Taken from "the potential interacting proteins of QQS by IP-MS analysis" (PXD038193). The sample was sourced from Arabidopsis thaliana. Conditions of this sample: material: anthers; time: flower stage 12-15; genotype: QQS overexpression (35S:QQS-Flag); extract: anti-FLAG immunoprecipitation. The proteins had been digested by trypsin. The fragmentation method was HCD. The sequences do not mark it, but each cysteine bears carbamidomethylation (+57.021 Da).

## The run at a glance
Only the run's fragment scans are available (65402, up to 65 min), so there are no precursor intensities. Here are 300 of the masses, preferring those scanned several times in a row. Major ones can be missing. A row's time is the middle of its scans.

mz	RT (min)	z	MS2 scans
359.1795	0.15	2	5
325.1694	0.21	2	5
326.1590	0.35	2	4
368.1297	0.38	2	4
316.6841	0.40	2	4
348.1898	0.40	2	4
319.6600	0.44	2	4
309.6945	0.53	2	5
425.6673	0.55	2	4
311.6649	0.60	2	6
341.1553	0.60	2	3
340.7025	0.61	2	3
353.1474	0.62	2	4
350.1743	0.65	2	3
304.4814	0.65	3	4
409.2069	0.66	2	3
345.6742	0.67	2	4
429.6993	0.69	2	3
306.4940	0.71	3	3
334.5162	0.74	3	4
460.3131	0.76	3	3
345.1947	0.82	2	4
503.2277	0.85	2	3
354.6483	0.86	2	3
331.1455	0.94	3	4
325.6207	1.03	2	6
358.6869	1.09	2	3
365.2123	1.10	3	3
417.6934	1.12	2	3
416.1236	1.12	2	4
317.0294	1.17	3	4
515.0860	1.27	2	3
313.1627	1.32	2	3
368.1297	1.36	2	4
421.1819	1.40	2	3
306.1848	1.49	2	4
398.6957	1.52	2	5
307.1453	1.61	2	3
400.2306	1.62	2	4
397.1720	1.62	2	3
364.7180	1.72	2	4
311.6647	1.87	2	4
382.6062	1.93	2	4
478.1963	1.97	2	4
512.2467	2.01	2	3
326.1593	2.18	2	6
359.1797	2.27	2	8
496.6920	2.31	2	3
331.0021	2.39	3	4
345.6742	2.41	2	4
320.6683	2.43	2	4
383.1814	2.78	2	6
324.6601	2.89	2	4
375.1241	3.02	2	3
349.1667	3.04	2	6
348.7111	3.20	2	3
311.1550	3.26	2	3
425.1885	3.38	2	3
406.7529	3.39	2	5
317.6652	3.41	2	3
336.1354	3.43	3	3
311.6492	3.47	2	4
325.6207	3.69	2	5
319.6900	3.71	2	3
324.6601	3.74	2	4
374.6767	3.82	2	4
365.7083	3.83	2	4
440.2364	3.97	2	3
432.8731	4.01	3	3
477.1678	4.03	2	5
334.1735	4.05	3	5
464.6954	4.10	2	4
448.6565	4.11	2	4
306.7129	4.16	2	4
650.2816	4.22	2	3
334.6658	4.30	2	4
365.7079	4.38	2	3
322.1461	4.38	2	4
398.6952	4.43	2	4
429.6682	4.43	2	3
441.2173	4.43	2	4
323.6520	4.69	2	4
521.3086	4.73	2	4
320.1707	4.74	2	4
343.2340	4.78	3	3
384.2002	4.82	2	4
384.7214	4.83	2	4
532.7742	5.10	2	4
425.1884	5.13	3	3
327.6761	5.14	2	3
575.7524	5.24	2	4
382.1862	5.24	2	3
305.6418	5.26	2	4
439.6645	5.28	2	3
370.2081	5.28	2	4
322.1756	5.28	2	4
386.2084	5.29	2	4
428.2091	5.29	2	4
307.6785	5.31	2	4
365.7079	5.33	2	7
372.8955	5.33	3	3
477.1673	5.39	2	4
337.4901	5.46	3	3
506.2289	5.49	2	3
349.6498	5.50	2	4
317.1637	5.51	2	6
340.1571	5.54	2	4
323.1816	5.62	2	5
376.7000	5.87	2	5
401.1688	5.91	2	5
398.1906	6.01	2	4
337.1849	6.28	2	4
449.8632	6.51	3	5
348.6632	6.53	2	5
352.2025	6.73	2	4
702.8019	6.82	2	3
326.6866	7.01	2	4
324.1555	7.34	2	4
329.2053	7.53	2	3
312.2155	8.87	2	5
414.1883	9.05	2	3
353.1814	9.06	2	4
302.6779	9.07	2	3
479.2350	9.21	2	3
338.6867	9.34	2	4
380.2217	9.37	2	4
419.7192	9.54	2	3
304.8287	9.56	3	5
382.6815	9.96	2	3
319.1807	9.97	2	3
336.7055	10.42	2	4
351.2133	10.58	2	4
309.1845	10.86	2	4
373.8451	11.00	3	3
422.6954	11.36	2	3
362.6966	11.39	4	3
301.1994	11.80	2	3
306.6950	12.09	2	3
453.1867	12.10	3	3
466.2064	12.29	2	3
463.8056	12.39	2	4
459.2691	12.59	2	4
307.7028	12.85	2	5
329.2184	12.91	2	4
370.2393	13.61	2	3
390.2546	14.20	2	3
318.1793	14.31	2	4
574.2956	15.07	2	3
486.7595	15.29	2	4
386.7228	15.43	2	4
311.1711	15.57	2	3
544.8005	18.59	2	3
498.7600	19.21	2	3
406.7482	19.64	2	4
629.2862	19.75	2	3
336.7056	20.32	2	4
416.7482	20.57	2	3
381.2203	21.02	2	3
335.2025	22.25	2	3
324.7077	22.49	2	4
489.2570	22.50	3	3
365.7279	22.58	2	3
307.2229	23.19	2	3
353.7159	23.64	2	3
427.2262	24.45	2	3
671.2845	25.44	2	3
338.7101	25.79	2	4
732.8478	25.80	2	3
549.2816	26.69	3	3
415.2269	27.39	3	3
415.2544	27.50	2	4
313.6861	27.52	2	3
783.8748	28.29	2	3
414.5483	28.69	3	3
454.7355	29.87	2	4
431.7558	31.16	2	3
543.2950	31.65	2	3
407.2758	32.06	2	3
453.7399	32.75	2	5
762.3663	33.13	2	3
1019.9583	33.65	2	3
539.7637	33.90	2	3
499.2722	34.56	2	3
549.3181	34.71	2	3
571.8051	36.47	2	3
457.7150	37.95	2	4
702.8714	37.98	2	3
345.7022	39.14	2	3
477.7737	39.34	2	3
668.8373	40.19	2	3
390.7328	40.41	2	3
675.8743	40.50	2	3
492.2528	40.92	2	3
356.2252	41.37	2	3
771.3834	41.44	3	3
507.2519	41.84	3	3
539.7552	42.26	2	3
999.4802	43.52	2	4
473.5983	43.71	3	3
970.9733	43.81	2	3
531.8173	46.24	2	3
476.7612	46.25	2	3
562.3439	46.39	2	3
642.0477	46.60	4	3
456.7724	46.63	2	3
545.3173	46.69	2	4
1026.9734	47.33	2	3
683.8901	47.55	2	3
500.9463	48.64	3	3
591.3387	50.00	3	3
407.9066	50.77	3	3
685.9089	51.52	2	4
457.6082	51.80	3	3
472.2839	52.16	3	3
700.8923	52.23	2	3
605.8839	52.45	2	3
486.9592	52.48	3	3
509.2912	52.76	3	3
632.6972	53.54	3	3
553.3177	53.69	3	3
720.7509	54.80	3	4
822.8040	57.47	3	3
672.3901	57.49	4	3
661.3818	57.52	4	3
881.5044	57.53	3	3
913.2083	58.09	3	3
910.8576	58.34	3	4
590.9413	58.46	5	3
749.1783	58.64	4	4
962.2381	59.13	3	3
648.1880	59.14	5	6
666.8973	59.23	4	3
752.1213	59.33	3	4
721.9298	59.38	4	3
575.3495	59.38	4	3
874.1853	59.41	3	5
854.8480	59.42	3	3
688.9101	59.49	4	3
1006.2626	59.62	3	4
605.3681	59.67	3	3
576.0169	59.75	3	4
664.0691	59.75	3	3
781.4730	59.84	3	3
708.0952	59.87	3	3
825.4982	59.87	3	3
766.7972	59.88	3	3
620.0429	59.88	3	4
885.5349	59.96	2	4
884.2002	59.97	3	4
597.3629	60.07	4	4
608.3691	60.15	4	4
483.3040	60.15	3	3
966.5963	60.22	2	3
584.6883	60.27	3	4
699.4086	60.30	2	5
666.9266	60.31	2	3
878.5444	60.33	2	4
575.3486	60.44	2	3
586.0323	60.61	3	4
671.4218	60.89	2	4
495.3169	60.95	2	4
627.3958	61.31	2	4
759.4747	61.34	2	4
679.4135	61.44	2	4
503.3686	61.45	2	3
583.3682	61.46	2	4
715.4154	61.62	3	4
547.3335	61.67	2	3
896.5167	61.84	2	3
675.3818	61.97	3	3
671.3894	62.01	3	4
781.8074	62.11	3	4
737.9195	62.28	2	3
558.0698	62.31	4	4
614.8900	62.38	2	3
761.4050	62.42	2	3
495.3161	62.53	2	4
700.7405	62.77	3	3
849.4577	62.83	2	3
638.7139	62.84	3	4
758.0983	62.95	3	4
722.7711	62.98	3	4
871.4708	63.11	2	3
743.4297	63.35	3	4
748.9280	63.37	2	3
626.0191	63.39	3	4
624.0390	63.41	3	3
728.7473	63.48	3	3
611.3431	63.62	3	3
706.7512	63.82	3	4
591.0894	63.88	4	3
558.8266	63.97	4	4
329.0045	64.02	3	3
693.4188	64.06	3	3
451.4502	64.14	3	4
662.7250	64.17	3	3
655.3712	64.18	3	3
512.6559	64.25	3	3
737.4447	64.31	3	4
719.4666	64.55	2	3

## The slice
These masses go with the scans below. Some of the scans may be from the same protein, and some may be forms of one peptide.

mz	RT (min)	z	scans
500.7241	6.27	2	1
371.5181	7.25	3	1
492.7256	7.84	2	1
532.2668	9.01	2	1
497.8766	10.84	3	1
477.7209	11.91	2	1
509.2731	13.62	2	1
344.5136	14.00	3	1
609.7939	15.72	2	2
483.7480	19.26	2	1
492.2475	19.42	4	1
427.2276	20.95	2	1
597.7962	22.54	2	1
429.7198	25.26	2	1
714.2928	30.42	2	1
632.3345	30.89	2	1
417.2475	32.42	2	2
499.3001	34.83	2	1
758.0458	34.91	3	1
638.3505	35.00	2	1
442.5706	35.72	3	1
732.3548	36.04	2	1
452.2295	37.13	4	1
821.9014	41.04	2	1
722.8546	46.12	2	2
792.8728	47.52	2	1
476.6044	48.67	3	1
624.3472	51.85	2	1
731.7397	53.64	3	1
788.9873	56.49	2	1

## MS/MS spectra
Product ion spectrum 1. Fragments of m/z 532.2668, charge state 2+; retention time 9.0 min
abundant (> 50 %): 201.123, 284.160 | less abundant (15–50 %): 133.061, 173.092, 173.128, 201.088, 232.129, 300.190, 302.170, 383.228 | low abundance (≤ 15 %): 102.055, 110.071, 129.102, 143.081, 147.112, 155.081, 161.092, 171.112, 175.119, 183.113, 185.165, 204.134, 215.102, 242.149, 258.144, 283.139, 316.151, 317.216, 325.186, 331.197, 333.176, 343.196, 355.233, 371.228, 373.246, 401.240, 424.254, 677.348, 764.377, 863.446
Peaks accounted for:
- 147.112: y1 +K
- 204.134: y2 +G
- 317.216: y3 +I
- 677.348: y7
- 764.377: y8 +S
- 863.446: y9 +V
- 201.088: b2 +AE
- 129.102: y1-H2O
- 300.190: y3-NH3
- 258.144: y5-H2O++
- 173.092: a2
- 102.055: immonium E
Peptide matches: {"AEVSSGTDIGK": "99%"}

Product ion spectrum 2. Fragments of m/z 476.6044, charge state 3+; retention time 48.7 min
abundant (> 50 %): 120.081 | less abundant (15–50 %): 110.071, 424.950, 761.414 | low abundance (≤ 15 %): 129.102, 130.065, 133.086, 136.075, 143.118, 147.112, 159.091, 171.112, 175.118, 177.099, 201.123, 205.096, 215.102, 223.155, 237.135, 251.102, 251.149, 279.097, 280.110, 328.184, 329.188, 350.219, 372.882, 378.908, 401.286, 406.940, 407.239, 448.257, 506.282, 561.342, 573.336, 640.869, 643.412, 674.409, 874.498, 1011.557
Peaks accounted for:
- 175.118: y1 +R
- 401.286: y3 +LL
- 573.336: y5 +GD
- 761.414: y7 +ST
- 874.498: y8 +I
- 1011.557: y9 +H
- 506.282: y9++
- 640.869: y12++ +GLV
- 205.096: b2 +FG
- 143.118: int. GL-CO
- 171.112: int. GL
- 201.123: int. IS
- 223.155: int. HI-CO
- 237.135: int. VH
- 251.149: int. HI
- 350.219: int. LVH
- 407.239: int. GLVH
- 110.071: immonium H
- 120.081: immonium F
Peptide matches: {"FGLVHISTGDLLR": "99%"}

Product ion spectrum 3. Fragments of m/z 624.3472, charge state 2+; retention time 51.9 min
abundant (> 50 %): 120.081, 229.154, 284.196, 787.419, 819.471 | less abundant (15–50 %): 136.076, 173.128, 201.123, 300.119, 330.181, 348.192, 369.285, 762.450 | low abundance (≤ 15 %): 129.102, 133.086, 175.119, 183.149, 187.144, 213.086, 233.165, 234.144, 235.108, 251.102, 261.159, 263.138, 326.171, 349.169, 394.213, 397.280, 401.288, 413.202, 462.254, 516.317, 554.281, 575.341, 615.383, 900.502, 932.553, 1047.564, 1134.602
Peaks accounted for:
- 234.144: y2 +SK
- 349.169: y3 +D
- 462.254: y4 +L
- 575.341: y5 +I
- 787.419: y7 +PD
- 394.213: y7++
- 900.502: y8 +L
- 1047.564: y9 +F
- 1134.602: y10 +S
- 201.123: b2 +IS
- 348.192: b3 +F
- 129.102: y1-H2O
- 330.181: b3-H2O
- 173.128: a2
- 326.171: int. LPD
- 554.281: int. PDILD
- 120.081: immonium F
Peptide matches: {"ISFLPDILDSK": "99%"}

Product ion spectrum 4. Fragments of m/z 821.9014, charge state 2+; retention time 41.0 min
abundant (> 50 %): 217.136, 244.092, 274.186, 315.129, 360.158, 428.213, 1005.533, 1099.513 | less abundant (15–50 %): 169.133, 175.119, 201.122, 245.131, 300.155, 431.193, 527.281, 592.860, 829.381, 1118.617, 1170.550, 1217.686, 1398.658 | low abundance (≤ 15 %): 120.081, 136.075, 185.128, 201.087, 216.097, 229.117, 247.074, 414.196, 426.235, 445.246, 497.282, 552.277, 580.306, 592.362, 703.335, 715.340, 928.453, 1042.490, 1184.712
Peaks accounted for:
- 175.119: y1 +R
- 274.186: y2 +V
- 552.277: y4 +YD
- 829.381: y6 +NY
- 1042.490: y8 +NV
- 1099.513: y9 +G
- 1170.550: y10 +A
- 1398.658: y12 +DI
- 245.131: b2 +IM
- 360.158: b3 +D
- 715.340: b7
- 928.453: b9 +VN
- 217.136: a2
- 185.128: int. IA
- 201.122: int. DI-CO
- 229.117: int. DI
- 247.074: int. MD
- 300.155: int. DIA
- 431.193: int. MDIA
- 136.075: immonium Y
Peptide matches: {"IMDIAGNVNYYDVR": "99%"}

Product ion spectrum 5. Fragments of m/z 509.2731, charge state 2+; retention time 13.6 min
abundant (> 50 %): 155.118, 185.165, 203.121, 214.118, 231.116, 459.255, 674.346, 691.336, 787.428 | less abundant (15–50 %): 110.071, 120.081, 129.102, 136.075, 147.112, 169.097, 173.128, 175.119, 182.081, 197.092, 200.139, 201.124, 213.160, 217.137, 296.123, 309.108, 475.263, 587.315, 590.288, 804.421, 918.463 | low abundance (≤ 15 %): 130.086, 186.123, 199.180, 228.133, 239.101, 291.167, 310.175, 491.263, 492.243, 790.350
Peaks accounted for:
- 147.112: y1 +K
- 291.167: y3 +SG
- 459.255: y5 +PA
- 587.315: y7 +GA
- 674.346: y8 +S
- 787.428: y9 +I
- 918.463: y10 +M
- 231.116: b2 +VM
- 129.102: y1-H2O
- 130.086: y1-NH3
- 186.123: y2-H2O
- 203.121: a2
Peptide matches: {"VMISGAPASGK": "99%"}

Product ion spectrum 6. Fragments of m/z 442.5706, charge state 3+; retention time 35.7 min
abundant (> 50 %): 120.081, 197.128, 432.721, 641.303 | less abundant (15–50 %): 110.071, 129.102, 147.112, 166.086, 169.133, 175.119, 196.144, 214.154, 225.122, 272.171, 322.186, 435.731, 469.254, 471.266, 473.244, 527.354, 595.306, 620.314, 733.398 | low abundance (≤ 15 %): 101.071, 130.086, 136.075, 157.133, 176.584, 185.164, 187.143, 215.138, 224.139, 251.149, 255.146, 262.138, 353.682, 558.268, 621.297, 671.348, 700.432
Peaks accounted for:
- 175.119: y1 +R
- 272.171: y2 +P
- 473.244: y4 +SN
- 620.314: y5 +F
- 733.398: y6 +L
- 435.731: y7++ +H
- 255.146: y2-NH3
- 110.071: immonium H
- 120.081: immonium F
Peptide matches: {"ENLVHLFSNPR": "98%"}

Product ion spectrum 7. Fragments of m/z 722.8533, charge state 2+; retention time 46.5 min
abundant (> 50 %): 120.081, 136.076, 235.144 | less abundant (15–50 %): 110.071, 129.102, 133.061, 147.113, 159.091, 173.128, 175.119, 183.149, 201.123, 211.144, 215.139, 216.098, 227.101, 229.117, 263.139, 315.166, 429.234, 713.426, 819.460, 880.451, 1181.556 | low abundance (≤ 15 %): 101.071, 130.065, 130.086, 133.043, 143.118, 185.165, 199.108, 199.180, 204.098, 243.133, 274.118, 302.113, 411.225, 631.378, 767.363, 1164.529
Peaks accounted for: none
Peptide matches: unassigned

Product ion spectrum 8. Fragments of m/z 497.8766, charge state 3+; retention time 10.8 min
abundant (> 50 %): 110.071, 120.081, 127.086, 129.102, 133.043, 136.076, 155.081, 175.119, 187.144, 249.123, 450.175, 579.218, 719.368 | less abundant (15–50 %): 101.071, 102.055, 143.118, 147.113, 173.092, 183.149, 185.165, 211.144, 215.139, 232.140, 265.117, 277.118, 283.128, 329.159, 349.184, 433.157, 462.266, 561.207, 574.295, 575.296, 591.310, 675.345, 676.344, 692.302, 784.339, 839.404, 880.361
Peaks accounted for:
- 175.119: y1 +R
- 450.175: y3 +CD
- 579.218: y4 +E
- 692.302: y5 +L
- 215.139: b2 +TI
- 561.207: y4-H2O
- 187.144: a2
- 101.071: immonium Q
- 102.055: immonium E
- 110.071: immonium H
- 133.043: immonium C(cam)
Peptide matches: {"TIHCQCLECDR": "99%"}

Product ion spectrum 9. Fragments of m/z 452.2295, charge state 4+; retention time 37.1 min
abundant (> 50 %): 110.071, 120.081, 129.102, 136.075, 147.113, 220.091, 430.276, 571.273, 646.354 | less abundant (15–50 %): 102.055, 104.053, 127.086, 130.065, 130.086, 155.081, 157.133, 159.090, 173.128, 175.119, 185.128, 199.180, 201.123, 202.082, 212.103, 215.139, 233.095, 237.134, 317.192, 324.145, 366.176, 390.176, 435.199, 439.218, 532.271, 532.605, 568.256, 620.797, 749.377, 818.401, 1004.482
Peaks accounted for:
- 147.113: y1 +K
- 439.218: y3 +YE
- 568.256: y4 +E
- 818.401: y6 +HL
- 1004.482: y7 +W
- 571.273: y8++ +H
- 749.377: y12++
- 532.271: y13+++ +P
- 155.081: b2 +PG
- 212.103: b3 +G
- 366.176: b5 +PG
- 129.102: y1-H2O
- 130.086: y1-NH3
- 435.199: b6-H2O
- 127.086: a2
- 173.128: int. SI-CO
- 201.123: int. SI
- 237.134: int. VH
- 324.145: int. HW
- 102.055: immonium E
- 110.071: immonium H
- 136.075: immonium Y
- 159.090: immonium W
- 532.605: y13+++ isotope
Peptide matches: {"PGGPGSIVHWHLEYEK": "99%"}

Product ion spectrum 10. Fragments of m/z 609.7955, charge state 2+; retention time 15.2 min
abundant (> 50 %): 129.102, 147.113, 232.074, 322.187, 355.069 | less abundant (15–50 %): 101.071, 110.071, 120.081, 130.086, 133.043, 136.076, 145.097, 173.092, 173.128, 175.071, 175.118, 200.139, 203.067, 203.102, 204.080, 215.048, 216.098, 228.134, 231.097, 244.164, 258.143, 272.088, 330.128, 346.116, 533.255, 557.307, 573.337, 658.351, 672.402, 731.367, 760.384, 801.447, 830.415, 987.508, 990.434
Peaks accounted for:
- 147.113: y1 +K
- 533.255: y4 +EEQ
- 760.384: y6 +NL
- 987.508: y8 +NL
- 232.074: b2 +AC
- 346.116: b3 +N
- 129.102: y1-H2O
- 130.086: y1-NH3
- 258.143: y2-NH3
- 204.080: a2
- 101.071: immonium Q
- 133.043: immonium C(cam)
Peptide matches: {"ACNLNLEEQK": "99%"}

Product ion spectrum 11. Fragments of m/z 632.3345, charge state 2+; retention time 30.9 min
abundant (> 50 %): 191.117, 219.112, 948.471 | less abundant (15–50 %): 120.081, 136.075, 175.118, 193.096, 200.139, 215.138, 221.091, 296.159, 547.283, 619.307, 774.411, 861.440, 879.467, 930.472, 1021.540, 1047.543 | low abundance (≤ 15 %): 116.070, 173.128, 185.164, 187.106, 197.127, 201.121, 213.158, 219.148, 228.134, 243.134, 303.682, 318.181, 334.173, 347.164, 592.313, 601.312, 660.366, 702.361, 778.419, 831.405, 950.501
Peaks accounted for:
- 175.118: y1 +R
- 592.313: y5
- 778.419: y7 +SV
- 879.467: y8 +T
- 950.501: y9 +A
- 1021.540: y10 +A
- 243.134: b2 +EI
- 296.159: b3-H2O
- 215.138: a2
- 120.081: immonium F
Peptide matches: {"EIAATSVQAAFR": "90%"}
Looks chimeric with: AFVSSNLSLGDR/2 at m/z 633.33, with b2 219.112, b3 318.181, y3 347.164, y5 547.283, y6 660.366, y7 774.411, y8 861.440, y9 948.471, y10 1047.543

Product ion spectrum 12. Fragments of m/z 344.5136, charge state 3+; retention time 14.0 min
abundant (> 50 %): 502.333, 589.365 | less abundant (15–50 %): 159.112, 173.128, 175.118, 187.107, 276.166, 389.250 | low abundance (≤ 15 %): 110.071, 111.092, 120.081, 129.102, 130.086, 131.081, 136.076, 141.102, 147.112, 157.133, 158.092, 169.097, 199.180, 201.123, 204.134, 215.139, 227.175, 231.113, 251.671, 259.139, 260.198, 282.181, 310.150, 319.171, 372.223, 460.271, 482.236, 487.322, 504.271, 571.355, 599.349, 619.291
Peaks accounted for:
- 175.118: y1 +R
- 319.171: y3 +GS
- 482.236: y4 +Y
- 619.291: y5 +H
- 310.150: y5++
- 158.092: y1-NH3
- 157.133: a2
- 110.071: immonium H
- 136.076: immonium Y
Peptide matches: {"LAIDHYGSR": "90%"}

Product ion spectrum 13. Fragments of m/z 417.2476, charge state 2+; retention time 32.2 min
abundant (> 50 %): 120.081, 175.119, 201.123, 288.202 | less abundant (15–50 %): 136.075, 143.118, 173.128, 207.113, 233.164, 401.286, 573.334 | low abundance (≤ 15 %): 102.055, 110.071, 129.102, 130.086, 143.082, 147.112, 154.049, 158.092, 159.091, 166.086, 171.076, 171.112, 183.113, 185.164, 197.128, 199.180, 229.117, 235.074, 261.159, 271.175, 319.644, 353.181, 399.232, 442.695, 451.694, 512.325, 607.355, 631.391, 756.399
Peaks accounted for:
- 175.119: y1 +R
- 288.202: y2 +L
- 573.334: y5 +AVD
- 261.159: b2 +FI
- 158.092: y1-NH3
- 271.175: y2-NH3
- 233.164: a2
- 143.118: int. AV-CO
- 171.112: int. AV
- 201.123: int. DL-CO
- 229.117: int. DL
- 120.081: immonium F
Peptide matches: {"FIAVDLR": "35%", "none of these": "65%"}

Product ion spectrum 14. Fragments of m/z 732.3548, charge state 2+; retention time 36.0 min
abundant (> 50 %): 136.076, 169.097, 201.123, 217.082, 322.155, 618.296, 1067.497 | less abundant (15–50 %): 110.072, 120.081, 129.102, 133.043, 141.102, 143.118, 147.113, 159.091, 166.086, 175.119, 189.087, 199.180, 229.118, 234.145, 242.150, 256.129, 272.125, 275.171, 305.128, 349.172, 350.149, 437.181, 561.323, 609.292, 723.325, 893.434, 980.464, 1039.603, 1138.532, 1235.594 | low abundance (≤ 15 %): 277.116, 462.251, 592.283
Peaks accounted for:
- 175.119: y1 +R
- 592.283: y5
- 723.325: y6 +M
- 893.434: y8 +GI
- 980.464: y9 +S
- 1067.497: y10 +S
- 1138.532: y11 +A
- 1235.594: y12 +P
- 618.296: y12++
- 229.118: b2 +DL
- 609.292: y12-H2O++
- 201.123: a2
- 256.129: int. PAS
Peptide matches: {"DLPASSGIMQTMGR": "99%"}

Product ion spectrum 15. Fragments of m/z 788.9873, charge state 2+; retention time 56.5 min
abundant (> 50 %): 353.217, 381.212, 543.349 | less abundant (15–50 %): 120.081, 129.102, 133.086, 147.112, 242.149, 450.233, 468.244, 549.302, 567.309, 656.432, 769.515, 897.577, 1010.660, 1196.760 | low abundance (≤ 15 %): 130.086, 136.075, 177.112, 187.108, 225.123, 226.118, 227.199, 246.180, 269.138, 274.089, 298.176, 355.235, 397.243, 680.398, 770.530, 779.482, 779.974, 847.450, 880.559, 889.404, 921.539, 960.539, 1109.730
Peaks accounted for: none
Peptide matches: no peptide assigned

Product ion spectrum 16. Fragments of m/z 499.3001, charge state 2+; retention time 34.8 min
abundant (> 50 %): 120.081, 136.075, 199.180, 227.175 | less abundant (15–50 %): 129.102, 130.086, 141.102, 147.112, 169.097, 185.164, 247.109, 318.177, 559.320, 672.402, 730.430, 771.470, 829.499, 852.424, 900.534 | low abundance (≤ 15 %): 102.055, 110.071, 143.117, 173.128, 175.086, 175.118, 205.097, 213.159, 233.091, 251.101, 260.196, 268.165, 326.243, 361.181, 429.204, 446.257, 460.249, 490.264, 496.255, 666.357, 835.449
Peaks accounted for:
- 147.112: y1 +K
- 260.196: y2 +I
- 730.430: y6
- 829.499: y7 +V
- 900.534: y8 +A
- 169.097: b2 +PA
- 268.165: b3 +V
- 129.102: y1-H2O
- 130.086: y1-NH3
- 141.102: a2
- 102.055: immonium E
Peptide matches: {"PAVVEELIK": "99%"}

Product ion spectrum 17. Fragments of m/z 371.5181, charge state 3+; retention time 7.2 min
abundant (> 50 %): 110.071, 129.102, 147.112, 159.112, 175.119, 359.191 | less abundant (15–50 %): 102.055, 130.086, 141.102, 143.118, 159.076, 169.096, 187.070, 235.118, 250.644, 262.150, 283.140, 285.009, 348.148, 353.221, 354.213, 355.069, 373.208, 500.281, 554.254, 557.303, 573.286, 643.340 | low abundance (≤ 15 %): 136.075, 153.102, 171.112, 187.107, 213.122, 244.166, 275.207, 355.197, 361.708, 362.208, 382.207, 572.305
Peaks accounted for:
- 147.112: y1 +K
- 275.207: y2 +K
- 235.118: b2 +HP
- 129.102: y1-H2O
- 130.086: y1-NH3
- 348.148: b3-H2O
- 102.055: immonium E
- 110.071: immonium H
Peptide matches: {"HPMEDEVKK": "90%"}

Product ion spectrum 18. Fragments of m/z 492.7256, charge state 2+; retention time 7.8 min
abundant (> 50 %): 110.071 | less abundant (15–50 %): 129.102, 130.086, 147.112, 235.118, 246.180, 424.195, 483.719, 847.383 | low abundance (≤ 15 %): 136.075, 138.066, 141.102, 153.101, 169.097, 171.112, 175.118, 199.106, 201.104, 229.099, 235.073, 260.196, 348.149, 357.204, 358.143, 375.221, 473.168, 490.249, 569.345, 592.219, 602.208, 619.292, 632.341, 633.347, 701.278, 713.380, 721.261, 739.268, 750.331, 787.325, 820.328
Peaks accounted for:
- 147.112: y1 +K
- 246.180: y2 +V
- 375.221: y3 +E
- 490.249: y4 +D
- 619.292: y5 +E
- 750.331: y6 +M
- 847.383: y7 +P
- 424.195: y7++
- 235.118: b2 +HP
- 739.268: b6
- 129.102: y1-H2O
- 130.086: y1-NH3
- 348.149: b3-H2O
- 592.219: b5-H2O
- 721.261: b6-H2O
- 820.328: b7-H2O
- 483.719: parent-H2O++
- 201.104: int. PM-CO
- 229.099: int. PM
- 358.143: int. PME
- 473.168: int. PMED
- 602.208: int. PMEDE
- 701.278: int. PMEDEV
- 110.071: immonium H
Peptide matches: {"HPMEDEVK": "99%"}

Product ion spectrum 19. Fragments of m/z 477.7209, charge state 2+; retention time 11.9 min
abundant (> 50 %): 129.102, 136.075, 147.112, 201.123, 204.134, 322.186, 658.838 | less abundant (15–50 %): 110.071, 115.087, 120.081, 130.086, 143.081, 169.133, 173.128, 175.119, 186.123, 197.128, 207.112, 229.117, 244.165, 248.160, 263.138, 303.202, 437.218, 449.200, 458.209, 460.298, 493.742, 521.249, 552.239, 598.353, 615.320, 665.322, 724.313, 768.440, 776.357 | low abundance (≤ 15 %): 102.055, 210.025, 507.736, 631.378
Peaks accounted for: none
Peptide matches: none found

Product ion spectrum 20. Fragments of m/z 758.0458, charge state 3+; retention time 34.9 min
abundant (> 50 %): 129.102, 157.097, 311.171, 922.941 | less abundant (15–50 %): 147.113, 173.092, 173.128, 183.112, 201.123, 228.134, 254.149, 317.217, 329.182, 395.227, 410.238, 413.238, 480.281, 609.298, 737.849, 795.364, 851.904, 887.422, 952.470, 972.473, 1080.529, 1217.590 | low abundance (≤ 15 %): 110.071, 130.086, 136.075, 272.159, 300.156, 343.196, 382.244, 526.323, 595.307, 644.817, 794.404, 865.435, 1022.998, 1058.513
Peaks accounted for:
- 147.113: y1 +K
- 317.217: y3 +GI
- 480.281: y4 +Y
- 595.307: y5 +D
- 794.404: y7 +AQ
- 865.435: y8 +A
- 952.470: y9 +S
- 1080.529: y10 +Q
- 1217.590: y11 +H
- 609.298: y11++
- 644.817: y12++ +A
- 737.849: y14++ +AD
- 795.364: y15++ +D
- 851.904: y16++ +I
- 887.422: y17++ +A
- 922.941: y18++ +A
- 972.473: y19++ +V
- 1022.998: y20++ +T
- 1058.513: y21++ +A
- 157.097: b2 +GV
- 228.134: b3 +A
- 329.182: b4 +T
- 130.086: y1-NH3
- 311.171: b4-H2O
- 410.238: b5-H2O
- 129.102: a2
- 173.092: int. AT
- 173.128: int. TV-CO
- 183.112: int. TV-H2O
- 201.123: int. TV
- 254.149: int. VAT-H2O
- 272.159: int. VAT
- 300.156: int. AID
- 343.196: int. ATVA
- 110.071: immonium H
- 136.075: immonium Y
Peptide matches: {"GVATVAAIDADAHQSAAQDYGIK": "99%"}

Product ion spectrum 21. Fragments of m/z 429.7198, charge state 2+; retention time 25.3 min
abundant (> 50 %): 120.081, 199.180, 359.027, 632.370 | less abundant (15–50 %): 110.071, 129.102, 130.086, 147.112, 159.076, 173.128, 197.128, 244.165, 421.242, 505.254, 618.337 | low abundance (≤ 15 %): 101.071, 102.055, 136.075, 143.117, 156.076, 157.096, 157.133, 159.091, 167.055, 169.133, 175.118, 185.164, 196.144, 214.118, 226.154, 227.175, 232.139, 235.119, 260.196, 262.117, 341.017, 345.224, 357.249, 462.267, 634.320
Peaks accounted for:
- 147.112: y1 +K
- 260.196: y2 +L
- 357.249: y3 +P
- 129.102: y1-H2O
- 130.086: y1-NH3
- 159.076: a2
- 102.055: immonium E
- 159.091: immonium W
Peptide matches: {"DAWEPLK": "55%", "none of these": "45%"}

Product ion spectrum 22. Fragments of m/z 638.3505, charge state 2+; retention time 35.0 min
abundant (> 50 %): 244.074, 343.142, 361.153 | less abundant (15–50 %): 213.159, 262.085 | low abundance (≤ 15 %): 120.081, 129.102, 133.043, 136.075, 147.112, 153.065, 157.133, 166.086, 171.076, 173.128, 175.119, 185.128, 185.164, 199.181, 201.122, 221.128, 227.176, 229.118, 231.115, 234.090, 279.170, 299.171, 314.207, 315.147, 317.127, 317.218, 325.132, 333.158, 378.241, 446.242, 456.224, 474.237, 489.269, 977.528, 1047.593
Peaks accounted for:
- 147.112: y1 +K
- 317.218: y3 +GI
- 977.528: y9
- 489.269: y9++
- 185.128: b2 +LA
- 299.171: b3 +N
- 129.102: y1-H2O
- 157.133: a2
- 136.075: immonium Y
Peptide matches: {"LANPTDAYLGIK": "90%"}

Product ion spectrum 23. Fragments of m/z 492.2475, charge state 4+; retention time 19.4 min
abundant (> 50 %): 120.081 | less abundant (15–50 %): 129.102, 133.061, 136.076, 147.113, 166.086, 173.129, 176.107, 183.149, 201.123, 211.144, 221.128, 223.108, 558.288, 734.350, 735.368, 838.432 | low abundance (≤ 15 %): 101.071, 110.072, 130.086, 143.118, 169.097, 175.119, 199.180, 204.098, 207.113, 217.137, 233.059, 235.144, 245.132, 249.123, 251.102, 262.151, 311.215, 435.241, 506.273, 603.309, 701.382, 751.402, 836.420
Peaks accounted for:
- 147.113: y1 +K
- 558.288: y5
- 201.123: b2 +LS
- 129.102: y1-H2O
- 130.086: y1-NH3
- 173.129: a2
- 101.071: immonium Q
- 110.072: immonium H
- 136.076: immonium Y
Peptide matches: {"LSIQYHPDKNPDPEANK": "60%", "none of these": "40%"}

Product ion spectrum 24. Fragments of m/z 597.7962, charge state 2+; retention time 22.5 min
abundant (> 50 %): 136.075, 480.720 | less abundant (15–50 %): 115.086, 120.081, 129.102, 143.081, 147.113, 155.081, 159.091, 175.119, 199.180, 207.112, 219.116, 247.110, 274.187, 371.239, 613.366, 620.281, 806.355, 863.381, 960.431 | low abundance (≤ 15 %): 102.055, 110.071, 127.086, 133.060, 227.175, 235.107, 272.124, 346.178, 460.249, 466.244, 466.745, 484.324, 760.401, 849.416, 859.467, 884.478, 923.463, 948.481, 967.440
Peaks accounted for:
- 175.119: y1 +R
- 274.187: y2 +V
- 371.239: y3 +P
- 484.324: y4 +I
- 613.366: y5 +E
- 760.401: y6 +M(ox)
- 923.463: y7 +Y
- 143.081: b2 +AA
- 272.124: b3 +E
- 859.467: y7-CH4SO
- 115.086: a2
- 102.055: immonium E
- 136.075: immonium Y
Peptide matches: {"AAEYM(ox)EIPVR": "99%"}

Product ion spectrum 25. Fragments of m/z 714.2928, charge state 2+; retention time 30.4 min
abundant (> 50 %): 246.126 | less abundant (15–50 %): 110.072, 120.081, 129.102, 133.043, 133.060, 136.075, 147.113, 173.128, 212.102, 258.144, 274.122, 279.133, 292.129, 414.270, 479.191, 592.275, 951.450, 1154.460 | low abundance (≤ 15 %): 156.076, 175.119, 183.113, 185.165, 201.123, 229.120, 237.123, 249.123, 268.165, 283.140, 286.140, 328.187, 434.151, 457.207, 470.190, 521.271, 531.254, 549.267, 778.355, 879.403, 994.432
Peaks accounted for:
- 147.113: y1 +K
- 479.191: y4 +GCD
- 592.275: y5 +I
- 778.355: y6 +W
- 879.403: y7 +T
- 994.432: y8 +D
- 1154.460: y9 +C
- 274.122: b2 +CL
- 434.151: b3 +C
- 129.102: y1-H2O
- 133.043: a1
- 246.126: a2
Peptide matches: {"CLCDTWIGCDK": "99%"}

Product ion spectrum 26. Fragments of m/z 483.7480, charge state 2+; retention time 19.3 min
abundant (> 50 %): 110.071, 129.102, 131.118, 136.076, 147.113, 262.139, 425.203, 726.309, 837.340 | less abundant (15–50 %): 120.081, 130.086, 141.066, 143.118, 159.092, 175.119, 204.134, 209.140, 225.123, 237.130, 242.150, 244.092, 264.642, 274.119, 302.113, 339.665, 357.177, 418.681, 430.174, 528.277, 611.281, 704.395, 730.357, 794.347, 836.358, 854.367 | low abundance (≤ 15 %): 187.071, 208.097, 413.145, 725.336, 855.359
Peaks accounted for:
- 147.113: y1 +K
- 730.357: y5
- 237.130: b2 +HV
- 129.102: y1-H2O
- 130.086: y1-NH3
- 357.177: y5-NH3++
- 209.140: a2
- 110.071: immonium H
- 120.081: immonium F
- 136.076: immonium Y
Peptide matches: {"HVFLCYK": "90%"}

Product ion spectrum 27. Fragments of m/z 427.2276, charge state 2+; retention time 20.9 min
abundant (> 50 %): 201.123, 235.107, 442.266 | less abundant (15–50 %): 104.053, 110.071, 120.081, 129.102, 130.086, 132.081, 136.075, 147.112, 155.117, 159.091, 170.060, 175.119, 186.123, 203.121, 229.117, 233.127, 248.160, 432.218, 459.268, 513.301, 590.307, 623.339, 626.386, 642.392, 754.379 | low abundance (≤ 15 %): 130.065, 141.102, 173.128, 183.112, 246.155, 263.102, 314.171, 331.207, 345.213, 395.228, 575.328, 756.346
Peaks accounted for:
- 147.112: y1 +K
- 248.160: y2 +T
- 395.228: y3 +F
- 623.339: y5 +EV
- 754.379: y6 +M
- 129.102: y1-H2O
- 130.086: y1-NH3
- 203.121: a2
- 104.053: immonium M
- 120.081: immonium F
Peptide matches: {"VMEVFTK": "99%"}
Looks chimeric with: DLLAPPTK/2 at m/z 427.75, with b2 229.117, y3 345.213, y4 442.266, y5 513.301, y6 626.386

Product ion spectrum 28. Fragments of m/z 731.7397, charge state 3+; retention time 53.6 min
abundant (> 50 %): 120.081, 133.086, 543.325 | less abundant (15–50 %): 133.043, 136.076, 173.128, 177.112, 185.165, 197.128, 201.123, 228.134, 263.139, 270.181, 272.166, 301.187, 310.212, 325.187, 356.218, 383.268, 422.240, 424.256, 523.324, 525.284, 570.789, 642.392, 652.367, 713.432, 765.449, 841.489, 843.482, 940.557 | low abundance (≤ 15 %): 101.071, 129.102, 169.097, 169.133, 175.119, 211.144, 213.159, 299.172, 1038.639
Peaks accounted for:
- 175.119: y1 +R
- 543.325: y5
- 272.166: y5++
- 642.392: y6 +V
- 713.432: y7 +A
- 841.489: y8 +Q
- 940.557: y9 +V
- 169.097: b2 +PA
- 325.187: b4 +VG
- 424.256: b5 +V
- 523.324: b6 +V
- 652.367: b7 +E
- 765.449: b8 +L
- 169.133: int. VP-CO
- 173.128: int. LS-CO
- 185.165: int. IV-CO
- 197.128: int. VP
- 201.123: int. LS
- 211.144: int. PL
- 213.159: int. IV
- 228.134: int. VQ
- 299.172: int. VQA
- 310.212: int. VPL
- 101.071: immonium Q
- 133.043: immonium C(cam)
Peptide matches: {"PAVGVVELSQCIVQAVPLSAR": "99%"}

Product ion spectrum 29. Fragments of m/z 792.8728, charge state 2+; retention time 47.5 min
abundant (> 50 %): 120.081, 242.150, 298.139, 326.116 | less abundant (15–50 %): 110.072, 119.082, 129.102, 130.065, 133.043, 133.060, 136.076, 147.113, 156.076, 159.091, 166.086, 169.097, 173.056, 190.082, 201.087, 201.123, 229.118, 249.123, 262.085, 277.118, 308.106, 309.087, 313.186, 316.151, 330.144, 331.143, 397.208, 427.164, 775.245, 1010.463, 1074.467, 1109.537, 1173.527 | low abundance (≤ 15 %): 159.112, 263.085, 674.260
Peaks accounted for:
- 166.086: y1 +F
- 326.116: y2 +C
- 427.164: y3 +T
- 242.150: b2 +LQ
- 313.186: b3 +A
- 308.106: y2-H2O
- 298.139: int. PAE
- 120.081: immonium F
- 133.043: immonium C(cam)
- 136.076: immonium Y
Peptide matches: {"LQAPAEGTYNLTCF": "85%", "none of these": "15%"}

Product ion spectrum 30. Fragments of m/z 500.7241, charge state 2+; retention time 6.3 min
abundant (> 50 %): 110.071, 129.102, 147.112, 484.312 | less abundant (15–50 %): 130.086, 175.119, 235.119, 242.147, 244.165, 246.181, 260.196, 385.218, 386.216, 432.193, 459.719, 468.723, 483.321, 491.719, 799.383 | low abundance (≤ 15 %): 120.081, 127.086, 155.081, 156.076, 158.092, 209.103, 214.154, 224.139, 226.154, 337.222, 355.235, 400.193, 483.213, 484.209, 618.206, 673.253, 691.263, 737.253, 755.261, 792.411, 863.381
Compared with scan 18, the neutral mass is about 16.00 Da heavier. The peaks in common include scan 18's b2, y1 and y2. Shifted by that mass, divided by the ion's charge: scan 18's b6 to 755.261, y7 to 863.381, y7++ to 432.193.
Peaks accounted for:
- 147.112: y1 +K
- 246.181: y2 +V
- 863.381: y7
- 432.193: y7++
- 235.119: b2 +HP
- 755.261: b6
- 129.102: y1-H2O
- 130.086: y1-NH3
- 799.383: y7-CH4SO
- 400.193: y7-CH4SO++
- 691.263: b6-CH4SO
- 737.253: b6-H2O
- 468.723: parent-CH4SO++
- 491.719: parent-H2O++
- 618.206: int. PM(ox)EDE
- 110.071: immonium H
Peptide matches: {"HPM(ox)EDEVK": "99%"}

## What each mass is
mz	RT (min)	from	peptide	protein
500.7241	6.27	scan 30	HPM(ox)EDEVK	MLP28
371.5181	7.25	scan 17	HPMEDEVKK	MLP28
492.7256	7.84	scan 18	HPMEDEVK	MLP28
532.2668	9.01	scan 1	AEVSSGTDIGK	At5g35170
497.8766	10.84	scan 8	TIHCQCLECDR	ERDJ2A
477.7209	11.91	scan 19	not assigned	-
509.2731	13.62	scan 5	VMISGAPASGK	At5g35170
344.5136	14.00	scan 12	LAIDHYGSR	T20H2.2
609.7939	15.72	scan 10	ACNLNLEEQK	Alpha-galactosidase (Q9LIN8)
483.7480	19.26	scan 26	HVFLCYK	Sucrase/ferredoxin-like family protein (F4IWK4)
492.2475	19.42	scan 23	LSIQYHPDKNPDPEANK (uncertain)	ERDJ2A (or a close relative), if the peptide is right
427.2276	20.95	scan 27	VMEVFTK	ERDJ2A
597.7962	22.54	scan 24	AAEYM(ox)EIPVR	ERDJ2A
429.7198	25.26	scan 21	DAWEPLK (uncertain)	T20H2.2, if the peptide is right
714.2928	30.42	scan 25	CLCDTWIGCDK	ERDJ2A
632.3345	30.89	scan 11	EIAATSVQAAFR	IQD31
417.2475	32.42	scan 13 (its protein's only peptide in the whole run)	FIAVDLR (only a guess)	MSR1, if the peptide is right (rests on one peptide)
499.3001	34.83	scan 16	PAVVEELIK	T20H2.2
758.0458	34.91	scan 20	GVATVAAIDADAHQSAAQDYGIK	PDIL2-3
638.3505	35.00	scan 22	LANPTDAYLGIK	IQD31
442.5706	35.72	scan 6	ENLVHLFSNPR	UXS1
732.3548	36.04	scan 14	DLPASSGIMQTMGR	At5g35170
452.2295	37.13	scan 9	PGGPGSIVHWHLEYEK	MLP28
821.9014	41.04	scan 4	IMDIAGNVNYYDVR	SCPL48
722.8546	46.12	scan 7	not assigned	-
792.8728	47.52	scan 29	LQAPAEGTYNLTCF	ERDJ2A
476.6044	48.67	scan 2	FGLVHISTGDLLR	At5g35170
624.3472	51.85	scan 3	ISFLPDILDSK	PDIL2-3
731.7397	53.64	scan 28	PAVGVVELSQCIVQAVPLSAR	ERDJ2A
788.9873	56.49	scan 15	not assigned	-

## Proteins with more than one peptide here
- Scans 1, 2, 5 and 14: 4 peptides of Adenylate kinase 5, chloroplastic (At5g35170, Q8VYL1). These scans cover residues 82-92, 103-126 and 478-491 of its 588 residues.
- Scans 3 and 20: 2 peptides of Protein disulfide-isomerase 2-3 (PDIL2-3, O48773). These scans cover residues 79-101 and 298-308 of its 440 residues.
- Scans 8, 24, 25, 27, 28 and 29: 6 peptides of DnaJ protein ERDJ2A (ERDJ2A, Q0WT48). These scans cover residues 41-51, 245-261, 358-378 and 574-598 of its 687 residues. Scan 23 may belong here too.
- Scans 9, 17, 18 and 30: 3 peptides of MLP-like protein 28 (MLP28, Q9SSK9). These scans cover residues 8-16 and 128-143 of its 335 residues.
- Scans 11 and 22: 2 peptides of Protein IQ-DOMAIN 31 (IQD31, Q8L4D8). These scans cover residues 113-124 and 199-210 of its 587 residues.
- Scans 12 and 16: 2 peptides of T20H2.2 protein (T20H2.2, Q9LNU5). These scans cover residues 65-73 and 132-140 of its 538 residues. Scan 21 may belong here too.